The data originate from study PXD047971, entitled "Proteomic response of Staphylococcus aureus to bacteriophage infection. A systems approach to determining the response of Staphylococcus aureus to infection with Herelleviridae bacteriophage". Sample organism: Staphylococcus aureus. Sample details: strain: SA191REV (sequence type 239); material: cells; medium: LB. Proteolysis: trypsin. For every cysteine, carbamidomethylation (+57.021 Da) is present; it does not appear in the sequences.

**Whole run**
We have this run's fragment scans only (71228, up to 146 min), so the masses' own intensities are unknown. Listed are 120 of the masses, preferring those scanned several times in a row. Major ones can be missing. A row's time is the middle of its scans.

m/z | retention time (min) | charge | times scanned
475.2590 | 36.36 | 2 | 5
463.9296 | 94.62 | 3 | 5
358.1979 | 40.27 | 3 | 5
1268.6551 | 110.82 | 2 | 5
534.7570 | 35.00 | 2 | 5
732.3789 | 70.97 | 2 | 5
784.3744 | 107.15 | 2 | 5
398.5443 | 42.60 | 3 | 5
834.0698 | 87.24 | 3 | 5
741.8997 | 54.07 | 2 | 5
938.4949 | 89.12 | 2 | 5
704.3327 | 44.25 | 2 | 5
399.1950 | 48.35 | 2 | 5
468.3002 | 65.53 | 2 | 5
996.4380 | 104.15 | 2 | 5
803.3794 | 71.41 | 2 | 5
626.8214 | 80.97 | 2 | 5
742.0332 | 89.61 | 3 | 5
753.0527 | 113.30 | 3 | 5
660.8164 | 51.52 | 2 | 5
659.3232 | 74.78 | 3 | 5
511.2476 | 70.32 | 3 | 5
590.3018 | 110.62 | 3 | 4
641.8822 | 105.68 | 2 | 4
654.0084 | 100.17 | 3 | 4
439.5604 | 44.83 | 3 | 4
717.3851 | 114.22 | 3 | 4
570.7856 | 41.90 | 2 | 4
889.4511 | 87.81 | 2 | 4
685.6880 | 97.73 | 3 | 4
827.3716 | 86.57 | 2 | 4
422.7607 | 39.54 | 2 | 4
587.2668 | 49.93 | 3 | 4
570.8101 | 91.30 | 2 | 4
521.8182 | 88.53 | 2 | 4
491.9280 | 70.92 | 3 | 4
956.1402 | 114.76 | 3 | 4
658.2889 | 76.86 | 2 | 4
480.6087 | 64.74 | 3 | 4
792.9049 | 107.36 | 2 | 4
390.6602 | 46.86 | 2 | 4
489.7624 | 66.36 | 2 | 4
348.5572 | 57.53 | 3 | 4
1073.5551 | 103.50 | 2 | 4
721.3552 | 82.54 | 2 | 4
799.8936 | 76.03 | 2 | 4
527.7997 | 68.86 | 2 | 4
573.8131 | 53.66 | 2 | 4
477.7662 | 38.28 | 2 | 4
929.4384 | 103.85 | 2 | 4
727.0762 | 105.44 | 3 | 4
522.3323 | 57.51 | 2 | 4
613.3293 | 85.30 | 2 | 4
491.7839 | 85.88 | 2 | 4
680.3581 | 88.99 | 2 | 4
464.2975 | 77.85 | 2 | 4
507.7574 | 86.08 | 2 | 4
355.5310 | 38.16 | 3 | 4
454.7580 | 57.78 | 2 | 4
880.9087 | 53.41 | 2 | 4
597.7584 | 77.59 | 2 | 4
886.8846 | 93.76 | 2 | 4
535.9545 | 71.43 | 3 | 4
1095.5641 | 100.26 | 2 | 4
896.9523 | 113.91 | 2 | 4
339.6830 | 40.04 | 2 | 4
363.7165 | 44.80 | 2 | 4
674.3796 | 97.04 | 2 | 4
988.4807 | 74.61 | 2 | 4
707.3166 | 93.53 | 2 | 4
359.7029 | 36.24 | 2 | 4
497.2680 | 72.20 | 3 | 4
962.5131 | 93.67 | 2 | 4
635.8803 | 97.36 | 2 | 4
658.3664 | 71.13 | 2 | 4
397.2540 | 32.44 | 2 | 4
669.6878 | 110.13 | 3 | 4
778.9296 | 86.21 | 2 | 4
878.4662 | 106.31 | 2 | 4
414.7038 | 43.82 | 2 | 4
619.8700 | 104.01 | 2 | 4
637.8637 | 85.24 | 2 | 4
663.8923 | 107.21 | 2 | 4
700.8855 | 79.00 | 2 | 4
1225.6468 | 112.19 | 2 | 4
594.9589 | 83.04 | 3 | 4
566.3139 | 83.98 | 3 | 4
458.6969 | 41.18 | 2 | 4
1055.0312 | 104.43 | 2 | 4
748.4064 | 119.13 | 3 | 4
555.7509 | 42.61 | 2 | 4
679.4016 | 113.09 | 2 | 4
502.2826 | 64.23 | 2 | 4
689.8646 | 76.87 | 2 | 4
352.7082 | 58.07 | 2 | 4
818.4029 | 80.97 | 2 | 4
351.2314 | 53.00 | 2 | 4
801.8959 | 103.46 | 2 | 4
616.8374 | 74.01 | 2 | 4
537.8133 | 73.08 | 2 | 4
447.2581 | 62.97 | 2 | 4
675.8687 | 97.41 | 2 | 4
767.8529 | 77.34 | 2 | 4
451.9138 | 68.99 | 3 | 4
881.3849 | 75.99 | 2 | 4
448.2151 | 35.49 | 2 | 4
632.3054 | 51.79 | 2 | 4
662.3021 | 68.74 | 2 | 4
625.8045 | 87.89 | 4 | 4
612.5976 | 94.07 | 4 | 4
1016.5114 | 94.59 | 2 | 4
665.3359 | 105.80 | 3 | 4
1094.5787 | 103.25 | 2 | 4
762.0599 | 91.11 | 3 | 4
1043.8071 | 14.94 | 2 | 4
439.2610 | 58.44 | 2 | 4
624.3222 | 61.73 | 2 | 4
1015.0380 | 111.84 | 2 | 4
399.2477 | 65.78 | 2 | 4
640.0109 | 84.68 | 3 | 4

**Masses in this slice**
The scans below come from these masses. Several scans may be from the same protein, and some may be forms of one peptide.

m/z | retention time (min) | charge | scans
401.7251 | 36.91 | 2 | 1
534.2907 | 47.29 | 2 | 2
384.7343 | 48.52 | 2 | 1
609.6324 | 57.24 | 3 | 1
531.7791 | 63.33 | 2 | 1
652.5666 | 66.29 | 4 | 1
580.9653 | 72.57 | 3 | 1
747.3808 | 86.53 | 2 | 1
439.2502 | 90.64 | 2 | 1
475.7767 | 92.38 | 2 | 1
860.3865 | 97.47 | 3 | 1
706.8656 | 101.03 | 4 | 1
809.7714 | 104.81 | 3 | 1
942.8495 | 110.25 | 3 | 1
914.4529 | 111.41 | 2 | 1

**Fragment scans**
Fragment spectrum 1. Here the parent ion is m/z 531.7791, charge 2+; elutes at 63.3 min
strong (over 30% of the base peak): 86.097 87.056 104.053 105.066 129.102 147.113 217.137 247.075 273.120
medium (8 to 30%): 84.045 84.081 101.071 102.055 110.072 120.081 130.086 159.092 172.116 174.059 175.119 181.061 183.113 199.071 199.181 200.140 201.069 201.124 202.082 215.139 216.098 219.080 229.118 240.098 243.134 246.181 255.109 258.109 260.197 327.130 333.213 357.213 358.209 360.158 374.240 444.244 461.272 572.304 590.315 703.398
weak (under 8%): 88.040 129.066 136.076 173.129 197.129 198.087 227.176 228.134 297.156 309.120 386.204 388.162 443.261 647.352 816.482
Proposed sequence: MDLIEQSVK
Match confidence: 99%
From: Phosphopantetheine adenylyltransferase (coaD, P63818)
Fragment assignments: {"84.045": "imm E-H2O", "84.081": "imm K-NH3", "86.097": "imm L/I", "88.040": "imm D", "101.071": "imm Q", "102.055": "imm E", "104.053": "imm M", "129.102": "y1-H2O", "130.086": "y1-NH3", "147.113": "y1", "219.080": "a2", "246.181": "y2", "247.075": "b2", "333.213": "y3", "360.158": "b3", "443.261": "y4-H2O", "444.244": "y4-NH3", "461.272": "y4", "572.304": "y5-H2O", "590.315": "y5", "703.398": "y6", "816.482": "y7"}

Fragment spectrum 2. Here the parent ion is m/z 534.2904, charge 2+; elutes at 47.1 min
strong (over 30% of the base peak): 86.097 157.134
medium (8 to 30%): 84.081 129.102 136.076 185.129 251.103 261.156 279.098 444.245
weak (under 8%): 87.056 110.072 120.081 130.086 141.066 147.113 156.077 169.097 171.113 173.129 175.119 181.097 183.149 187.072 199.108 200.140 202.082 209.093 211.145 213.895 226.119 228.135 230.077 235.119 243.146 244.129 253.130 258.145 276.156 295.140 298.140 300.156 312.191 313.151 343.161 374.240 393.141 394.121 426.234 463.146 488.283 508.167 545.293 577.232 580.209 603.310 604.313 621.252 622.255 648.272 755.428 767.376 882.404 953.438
Proposed sequence: PTNPLTPAEK
Match confidence: 85%
Other possibilities: something else [15%]
From: MFS transporter (GJH15_08540, A0A6A8FCA3)
Fragment assignments: {"84.081": "imm K-NH3", "86.097": "imm L/I", "87.056": "imm N", "129.102": "y1-H2O", "130.086": "y1-NH3", "147.113": "y1", "171.113": "a2", "181.097": "b2-H2O", "199.108": "b2", "258.145": "y2-H2O", "276.156": "y2", "295.140": "b3-H2O", "298.140": "int(PAE)", "312.191": "int(PLT)", "313.151": "b3", "426.234": "y4-H2O", "444.245": "y4", "545.293": "y5", "755.428": "y7"}

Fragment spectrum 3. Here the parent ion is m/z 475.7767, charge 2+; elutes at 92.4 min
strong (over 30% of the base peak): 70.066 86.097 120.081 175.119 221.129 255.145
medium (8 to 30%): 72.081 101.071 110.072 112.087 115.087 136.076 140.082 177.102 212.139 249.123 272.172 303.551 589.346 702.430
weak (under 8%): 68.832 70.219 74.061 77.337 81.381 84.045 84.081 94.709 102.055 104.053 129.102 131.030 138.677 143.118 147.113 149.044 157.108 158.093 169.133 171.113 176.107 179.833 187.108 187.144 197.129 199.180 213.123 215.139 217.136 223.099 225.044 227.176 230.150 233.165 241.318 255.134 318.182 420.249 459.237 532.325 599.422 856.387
Proposed sequence: TFLGFLPR
Match confidence: 98%
From: Ribosomal RNA small subunit methyltransferase I (rsmI, A0A0H3JTI9)
Fragment assignments: {"70.066": "imm P", "74.061": "a1", "86.097": "imm L/I", "112.087": "imm R-NH3", "120.081": "imm F", "143.118": "int(LG-CO)", "157.108": "y1-H2O", "158.093": "y1-NH3", "171.113": "int(LG)", "175.119": "y1", "221.129": "a2", "249.123": "b2", "255.145": "y2-NH3", "272.172": "y2", "318.182": "int(FLG)", "532.325": "y4", "589.346": "y5", "702.430": "y6"}

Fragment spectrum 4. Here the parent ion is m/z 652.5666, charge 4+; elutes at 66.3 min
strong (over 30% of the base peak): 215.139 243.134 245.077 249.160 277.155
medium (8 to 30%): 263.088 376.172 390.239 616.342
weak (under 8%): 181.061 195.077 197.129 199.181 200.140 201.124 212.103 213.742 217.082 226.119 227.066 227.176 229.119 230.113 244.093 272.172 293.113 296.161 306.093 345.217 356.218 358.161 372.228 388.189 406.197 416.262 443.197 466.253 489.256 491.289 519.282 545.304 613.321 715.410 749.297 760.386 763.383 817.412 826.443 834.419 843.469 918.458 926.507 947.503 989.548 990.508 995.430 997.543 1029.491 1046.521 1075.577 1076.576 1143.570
Proposed sequence: TQQNSHGNQIQDIPQTGFFGHPR
Match confidence: 90%
From: MFS transporter (GJH15_08540, A0A6A8FCA3)
Fragment assignments: {"212.103": "b2-H2O", "230.113": "b2", "272.172": "y2", "466.253": "y4", "613.321": "y5", "760.386": "y6", "817.412": "y7", "918.458": "y8", "995.430": "b9", "1029.491": "y9-NH3", "1046.521": "y9", "1143.570": "y10"}

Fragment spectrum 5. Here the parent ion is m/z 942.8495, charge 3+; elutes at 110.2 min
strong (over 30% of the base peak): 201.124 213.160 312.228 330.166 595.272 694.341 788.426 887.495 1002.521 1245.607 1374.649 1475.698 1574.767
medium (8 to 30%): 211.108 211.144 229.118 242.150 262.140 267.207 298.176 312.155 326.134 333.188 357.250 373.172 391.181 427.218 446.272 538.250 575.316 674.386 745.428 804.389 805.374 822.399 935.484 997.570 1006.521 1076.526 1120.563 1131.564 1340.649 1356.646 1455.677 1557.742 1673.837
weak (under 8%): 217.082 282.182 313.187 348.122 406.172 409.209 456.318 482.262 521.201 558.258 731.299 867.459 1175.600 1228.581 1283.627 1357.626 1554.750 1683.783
Proposed sequence: KFEQIVTDDVTQLQALIQQGDVPLK
Match confidence: 90%
From: Ribosomal RNA small subunit methyltransferase I (rsmI, A0A0H3JTI9)
Fragment assignments: {"357.250": "y3", "456.318": "y4", "694.341": "b12-NH3 2+", "745.428": "b6", "867.459": "y8-NH3", "997.570": "y9", "1076.526": "b9", "1175.600": "b10"}
Likely interfering peptide: TVEVDGYNAIQVGFEDK (2+, m/z 942.45): b2 201.124, y2 262.140, b3 330.166, y3 391.181, y4 538.250, y5 595.272, y7 822.399, y8 935.484, y9 1006.521, y10 1120.563, y11 1283.627, y12 1340.649, y13 1455.677, y14 1554.750, y15 1683.783

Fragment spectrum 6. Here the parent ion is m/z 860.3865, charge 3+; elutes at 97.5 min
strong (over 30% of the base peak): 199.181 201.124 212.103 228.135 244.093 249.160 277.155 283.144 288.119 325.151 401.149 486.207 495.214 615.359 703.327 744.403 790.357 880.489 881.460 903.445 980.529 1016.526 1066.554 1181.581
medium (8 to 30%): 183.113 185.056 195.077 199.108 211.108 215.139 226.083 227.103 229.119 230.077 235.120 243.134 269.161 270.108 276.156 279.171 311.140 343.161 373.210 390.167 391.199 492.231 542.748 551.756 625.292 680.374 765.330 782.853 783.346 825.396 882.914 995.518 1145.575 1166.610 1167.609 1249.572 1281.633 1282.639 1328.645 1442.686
Proposed sequence: no confident match

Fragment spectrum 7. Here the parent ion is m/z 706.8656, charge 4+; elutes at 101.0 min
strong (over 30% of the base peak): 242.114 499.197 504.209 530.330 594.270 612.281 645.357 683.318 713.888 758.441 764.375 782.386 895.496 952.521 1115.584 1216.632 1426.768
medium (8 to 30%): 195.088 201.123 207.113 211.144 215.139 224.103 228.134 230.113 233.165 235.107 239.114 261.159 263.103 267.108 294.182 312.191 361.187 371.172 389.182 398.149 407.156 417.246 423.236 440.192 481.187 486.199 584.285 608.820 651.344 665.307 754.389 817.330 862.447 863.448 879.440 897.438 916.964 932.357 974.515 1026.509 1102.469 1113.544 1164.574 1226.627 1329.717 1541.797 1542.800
Proposed sequence: MEHTIAVIPGSFDPITYGHLDIIER
Match confidence: 98%
From: Phosphopantetheine adenylyltransferase (coaD, P63818)
Fragment assignments: {"195.088": "int(GH)", "207.113": "int(SF-CO)", "211.144": "int(IP)", "215.139": "int(TI)", "224.103": "int(PGS-H2O)", "235.107": "int(SF)", "239.114": "int(HT)", "242.114": "int(PGS)", "263.103": "int(FD)", "267.108": "int(EH)", "294.182": "int(PIT-H2O)", "312.191": "int(PIT)", "389.182": "int(PGSF)", "398.149": "b3", "407.156": "int(GSFD)", "417.246": "y3", "423.236": "int(HTIA)", "481.187": "b4-H2O", "499.197": "b4", "504.209": "int(PGSFD)", "530.330": "y4", "584.285": "a5", "594.270": "b5-H2O", "608.820": "y10 2+", "612.281": "b5", "645.357": "y5", "665.307": "b6-H2O", "683.318": "b6", "713.888": "y12 2+", "754.389": "a7", "758.441": "y6", "764.375": "b7-H2O", "782.386": "b7", "879.440": "y15-H2O 2+", "895.496": "y7", "916.964": "y16 2+", "952.521": "y8", "974.515": "b9-H2O", "1115.584": "y9", "1216.632": "y10", "1329.717": "y11", "1426.768": "y12", "1541.797": "y13", "1542.800": "y13 M+1"}

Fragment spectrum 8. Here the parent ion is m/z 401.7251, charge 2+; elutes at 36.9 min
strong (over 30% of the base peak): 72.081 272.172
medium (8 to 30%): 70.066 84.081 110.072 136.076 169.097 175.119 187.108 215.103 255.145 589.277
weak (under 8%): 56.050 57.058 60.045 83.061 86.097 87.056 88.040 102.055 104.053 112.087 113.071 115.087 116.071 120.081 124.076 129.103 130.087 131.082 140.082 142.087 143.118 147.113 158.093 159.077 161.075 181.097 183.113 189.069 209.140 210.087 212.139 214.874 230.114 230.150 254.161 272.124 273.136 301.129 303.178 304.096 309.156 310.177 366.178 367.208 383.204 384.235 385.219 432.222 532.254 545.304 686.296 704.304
Proposed sequence: SAVLEQR
Match confidence: 99%
From: Ribosomal RNA small subunit methyltransferase I (rsmI, A0A0H3JTI9)
Fragment assignments: {"60.045": "a1", "72.081": "imm V", "86.097": "imm L/I", "102.055": "imm E", "112.087": "imm R-NH3", "131.082": "a2", "158.093": "y1-NH3", "159.077": "b2", "175.119": "y1", "230.150": "a3", "303.178": "y2", "432.222": "y3", "545.304": "y4"}
Likely interfering peptide: VDGMEPR (2+, m/z 402.19): b2 215.103, b3 272.124, y2 272.172, y4 532.254, y5 589.277, y6 704.304

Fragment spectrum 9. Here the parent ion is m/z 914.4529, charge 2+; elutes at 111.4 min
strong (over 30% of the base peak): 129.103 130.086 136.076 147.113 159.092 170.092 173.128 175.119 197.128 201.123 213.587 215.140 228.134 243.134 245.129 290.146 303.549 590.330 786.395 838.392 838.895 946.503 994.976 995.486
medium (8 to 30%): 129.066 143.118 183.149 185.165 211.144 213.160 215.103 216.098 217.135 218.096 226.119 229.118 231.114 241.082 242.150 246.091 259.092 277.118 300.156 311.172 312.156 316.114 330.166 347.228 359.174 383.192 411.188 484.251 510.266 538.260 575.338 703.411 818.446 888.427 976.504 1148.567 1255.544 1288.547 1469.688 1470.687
Proposed sequence: no confident match

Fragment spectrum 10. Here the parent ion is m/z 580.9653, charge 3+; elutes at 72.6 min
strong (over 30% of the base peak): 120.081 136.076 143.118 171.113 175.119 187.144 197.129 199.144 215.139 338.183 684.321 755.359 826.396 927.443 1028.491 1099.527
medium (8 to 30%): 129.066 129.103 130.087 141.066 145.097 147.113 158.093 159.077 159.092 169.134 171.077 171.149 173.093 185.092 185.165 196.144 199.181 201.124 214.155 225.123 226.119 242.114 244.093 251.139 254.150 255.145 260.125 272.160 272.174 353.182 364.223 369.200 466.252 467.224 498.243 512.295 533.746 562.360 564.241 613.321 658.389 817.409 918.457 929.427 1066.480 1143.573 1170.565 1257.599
Relative to scan 4, this peptide measures about 866.36 Da lighter. Shared peaks include scan 4's y2, y4, y5, y7, y8 and y10.
Proposed sequence: QIQDIPQTGFFGHPR
Match confidence: 99%
From: MFS transporter (GJH15_08540, A0A6A8FCA3)
Fragment assignments: {"120.081": "imm F", "158.093": "y1-NH3", "175.119": "y1", "214.155": "a2", "225.123": "b2-NH3", "255.145": "y2-NH3", "272.174": "y2", "353.182": "b3-NH3", "466.252": "y4", "467.224": "b4-H2O", "613.321": "y5", "817.409": "y7", "918.457": "y8", "1143.573": "y10"}

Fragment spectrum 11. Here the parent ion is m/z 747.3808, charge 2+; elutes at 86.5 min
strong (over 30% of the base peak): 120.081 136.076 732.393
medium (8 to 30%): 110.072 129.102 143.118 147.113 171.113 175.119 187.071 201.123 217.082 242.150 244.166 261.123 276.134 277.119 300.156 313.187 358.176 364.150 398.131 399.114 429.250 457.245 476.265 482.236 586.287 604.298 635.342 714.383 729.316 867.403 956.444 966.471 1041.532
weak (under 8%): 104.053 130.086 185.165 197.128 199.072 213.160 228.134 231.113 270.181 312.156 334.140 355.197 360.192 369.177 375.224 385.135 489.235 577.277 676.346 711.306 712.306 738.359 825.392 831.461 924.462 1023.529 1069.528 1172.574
Proposed sequence: ADISEFVPPYVEK
Match confidence: 99%
From: Phosphopantetheine adenylyltransferase (coaD, P63818)
Fragment assignments: {"120.081": "imm F", "129.102": "y1-H2O", "130.086": "y1-NH3", "136.076": "imm Y", "147.113": "y1", "187.071": "b2", "300.156": "b3", "358.176": "int(PPY)", "360.192": "int(PYV)", "364.150": "int(SEF)", "369.177": "b4-H2O", "375.224": "y3", "457.245": "int(VPPY)", "489.235": "int(PYVE)", "586.287": "int(PPYVE)", "635.342": "y5", "714.383": "y6-H2O", "732.393": "y6", "831.461": "y7"}
Likely interfering peptide: QDGDLVEFDAMVR (2+, m/z 747.85): y1 175.119, y4 476.265, y6 738.359, y7 867.403, y8 966.471

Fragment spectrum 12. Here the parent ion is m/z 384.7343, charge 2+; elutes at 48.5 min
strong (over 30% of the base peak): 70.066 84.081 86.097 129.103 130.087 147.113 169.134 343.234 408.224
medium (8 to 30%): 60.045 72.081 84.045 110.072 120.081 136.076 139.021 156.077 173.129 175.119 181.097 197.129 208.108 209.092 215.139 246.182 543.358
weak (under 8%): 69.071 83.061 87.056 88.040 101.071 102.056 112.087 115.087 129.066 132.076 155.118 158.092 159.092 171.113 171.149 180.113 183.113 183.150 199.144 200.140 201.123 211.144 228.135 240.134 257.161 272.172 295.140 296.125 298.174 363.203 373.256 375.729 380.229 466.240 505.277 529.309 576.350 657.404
Proposed sequence: QPSLPVK
Match confidence: 90%
From: MFS transporter (GJH15_08540, A0A6A8FCA3)
Fragment assignments: {"60.045": "imm S", "70.066": "imm P", "72.081": "imm V", "84.045": "imm Q-NH3", "84.081": "imm K-NH3", "86.097": "imm L/I", "101.071": "a1", "129.103": "y1-H2O", "130.087": "y1-NH3", "147.113": "y1", "169.134": "int(PV-CO)", "173.129": "int(SL-CO)", "183.113": "int(SL-H2O)", "183.150": "int(LP-CO)", "197.129": "int(PV)", "201.123": "int(SL)", "208.108": "b2-H2O", "209.092": "b2-NH3", "211.144": "int(LP)", "246.182": "y2", "295.140": "b3-H2O", "296.125": "b3-NH3", "298.174": "int(PSL)", "343.234": "y3", "375.729": "prec-H2O 2+", "408.224": "b4-H2O", "505.277": "b5-H2O", "543.358": "y5"}

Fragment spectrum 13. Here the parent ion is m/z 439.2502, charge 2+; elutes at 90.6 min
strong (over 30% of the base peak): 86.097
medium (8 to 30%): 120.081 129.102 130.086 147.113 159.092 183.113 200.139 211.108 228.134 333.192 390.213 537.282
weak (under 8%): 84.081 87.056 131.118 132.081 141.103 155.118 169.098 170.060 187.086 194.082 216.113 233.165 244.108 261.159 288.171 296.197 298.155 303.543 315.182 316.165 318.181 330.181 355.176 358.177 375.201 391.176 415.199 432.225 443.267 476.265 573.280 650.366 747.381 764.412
Proposed sequence: LNLFGWK
Match confidence: 99%
From: MFS transporter (GJH15_08540, A0A6A8FCA3)
Fragment assignments: {"84.081": "imm K-NH3", "86.097": "imm L/I", "87.056": "imm N", "120.081": "imm F", "129.102": "y1-H2O", "130.086": "y1-NH3", "147.113": "y1", "159.092": "imm W", "200.139": "a2", "211.108": "b2-NH3", "216.113": "int(GW-CO)", "228.134": "b2", "233.165": "int(LF-CO)", "244.108": "int(GW)", "261.159": "int(LF)", "315.182": "y2-H2O", "316.165": "y2-NH3", "318.181": "int(LFG)", "333.192": "y2", "375.201": "int(NLF)", "390.213": "y3", "391.176": "int(FGW)", "432.225": "int(NLFG)", "537.282": "y4", "650.366": "y5", "747.381": "y6-NH3", "764.412": "y6"}

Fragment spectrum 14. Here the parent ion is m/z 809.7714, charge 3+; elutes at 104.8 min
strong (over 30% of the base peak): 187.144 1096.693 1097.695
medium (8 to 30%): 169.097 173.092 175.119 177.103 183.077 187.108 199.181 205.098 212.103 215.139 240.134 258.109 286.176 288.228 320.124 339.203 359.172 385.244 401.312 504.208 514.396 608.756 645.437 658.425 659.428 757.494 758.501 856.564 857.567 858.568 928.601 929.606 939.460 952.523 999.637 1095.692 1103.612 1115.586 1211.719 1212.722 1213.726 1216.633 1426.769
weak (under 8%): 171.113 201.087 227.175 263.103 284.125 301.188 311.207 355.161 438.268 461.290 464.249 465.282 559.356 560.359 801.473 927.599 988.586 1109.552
Against scan 7, this peptide measures about 397.14 Da lighter. Recurring here: that scan's y8, y9, y10 and y12. Shifted by that mass: that scan's b5 to 215.139 (b2 here), b6 to 286.176 (b3 here), b7 to 385.244 (b4 here).
Proposed sequence: TIAVIPGSFDPITYGHLDIIER
Match confidence: 90%
From: Phosphopantetheine adenylyltransferase (coaD, P63818)
Fragment assignments: {"175.119": "y1", "187.144": "a2", "215.139": "b2", "286.176": "b3", "385.244": "b4", "952.523": "y8", "1115.586": "y9", "1216.633": "y10", "1426.769": "y12"}

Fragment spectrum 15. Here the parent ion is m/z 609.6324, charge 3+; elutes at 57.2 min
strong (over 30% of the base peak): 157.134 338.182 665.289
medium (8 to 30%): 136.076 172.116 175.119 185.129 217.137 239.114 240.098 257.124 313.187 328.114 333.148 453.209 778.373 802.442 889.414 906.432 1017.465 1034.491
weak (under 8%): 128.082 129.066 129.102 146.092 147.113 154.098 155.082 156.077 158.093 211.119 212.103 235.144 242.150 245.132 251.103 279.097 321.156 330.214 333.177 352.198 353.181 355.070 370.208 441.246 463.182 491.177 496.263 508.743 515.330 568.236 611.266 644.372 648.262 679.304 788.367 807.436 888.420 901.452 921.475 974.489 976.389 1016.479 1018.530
Proposed sequence: MHENSTLIIYESPHR
Match confidence: 50%
Other possibilities: something else [50%]
From: Ribosomal RNA small subunit methyltransferase I (rsmI, A0A0H3JTI9), if the peptide is right
Fragment assignments: {"136.076": "imm Y", "158.093": "y1-NH3", "175.119": "y1", "496.263": "y4", "788.367": "y6", "901.452": "y7"}
Likely interfering peptide: AIQQLPDDYR (2+, m/z 609.81): b2 185.129, b3 313.187, y2 338.182, b4 441.246, y3 453.209, y4 568.236, y5 665.289, y6 778.373, y7 906.432, y8 1034.491

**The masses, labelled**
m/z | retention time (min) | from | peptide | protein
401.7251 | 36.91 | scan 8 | SAVLEQR | rsmI
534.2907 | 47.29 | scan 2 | PTNPLTPAEK | MFS transporter (A0A6A8FCA3)
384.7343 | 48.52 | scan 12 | QPSLPVK | MFS transporter (A0A6A8FCA3)
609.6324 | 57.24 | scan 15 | MHENSTLIIYESPHR (uncertain) | rsmI, if the peptide is right
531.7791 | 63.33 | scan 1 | MDLIEQSVK | coaD
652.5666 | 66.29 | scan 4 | TQQNSHGNQIQDIPQTGFFGHPR | MFS transporter (A0A6A8FCA3)
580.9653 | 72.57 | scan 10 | QIQDIPQTGFFGHPR | MFS transporter (A0A6A8FCA3)
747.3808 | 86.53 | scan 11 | ADISEFVPPYVEK | coaD
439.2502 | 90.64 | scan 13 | LNLFGWK | MFS transporter (A0A6A8FCA3)
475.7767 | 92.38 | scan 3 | TFLGFLPR | rsmI
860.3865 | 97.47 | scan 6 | no label | -
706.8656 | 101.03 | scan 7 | MEHTIAVIPGSFDPITYGHLDIIER | coaD
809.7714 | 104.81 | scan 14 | TIAVIPGSFDPITYGHLDIIER | coaD
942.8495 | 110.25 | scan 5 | KFEQIVTDDVTQLQALIQQGDVPLK | rsmI
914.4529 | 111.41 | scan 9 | no label | -

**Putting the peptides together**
- Scans 1, 7, 11 and 14: 4 peptides of Phosphopantetheine adenylyltransferase (coaD, P63818). These scans cover residues 1-25, 53-61 and 141-153 of its 160 residues.
- Scans 2, 4, 10, 12 and 13: 5 peptides of MFS transporter (GJH15_08540, A0A6A8FCA3). These scans cover residues 2-24, 219-228, 329-335 and 369-375 of its 501 residues.
- Scans 3, 5 and 8: 3 peptides of Ribosomal RNA small subunit methyltransferase I (rsmI, A0A0H3JTI9). These scans cover residues 130-137, 143-149 and 190-214 of its 279 residues. Scan 15 may belong here too.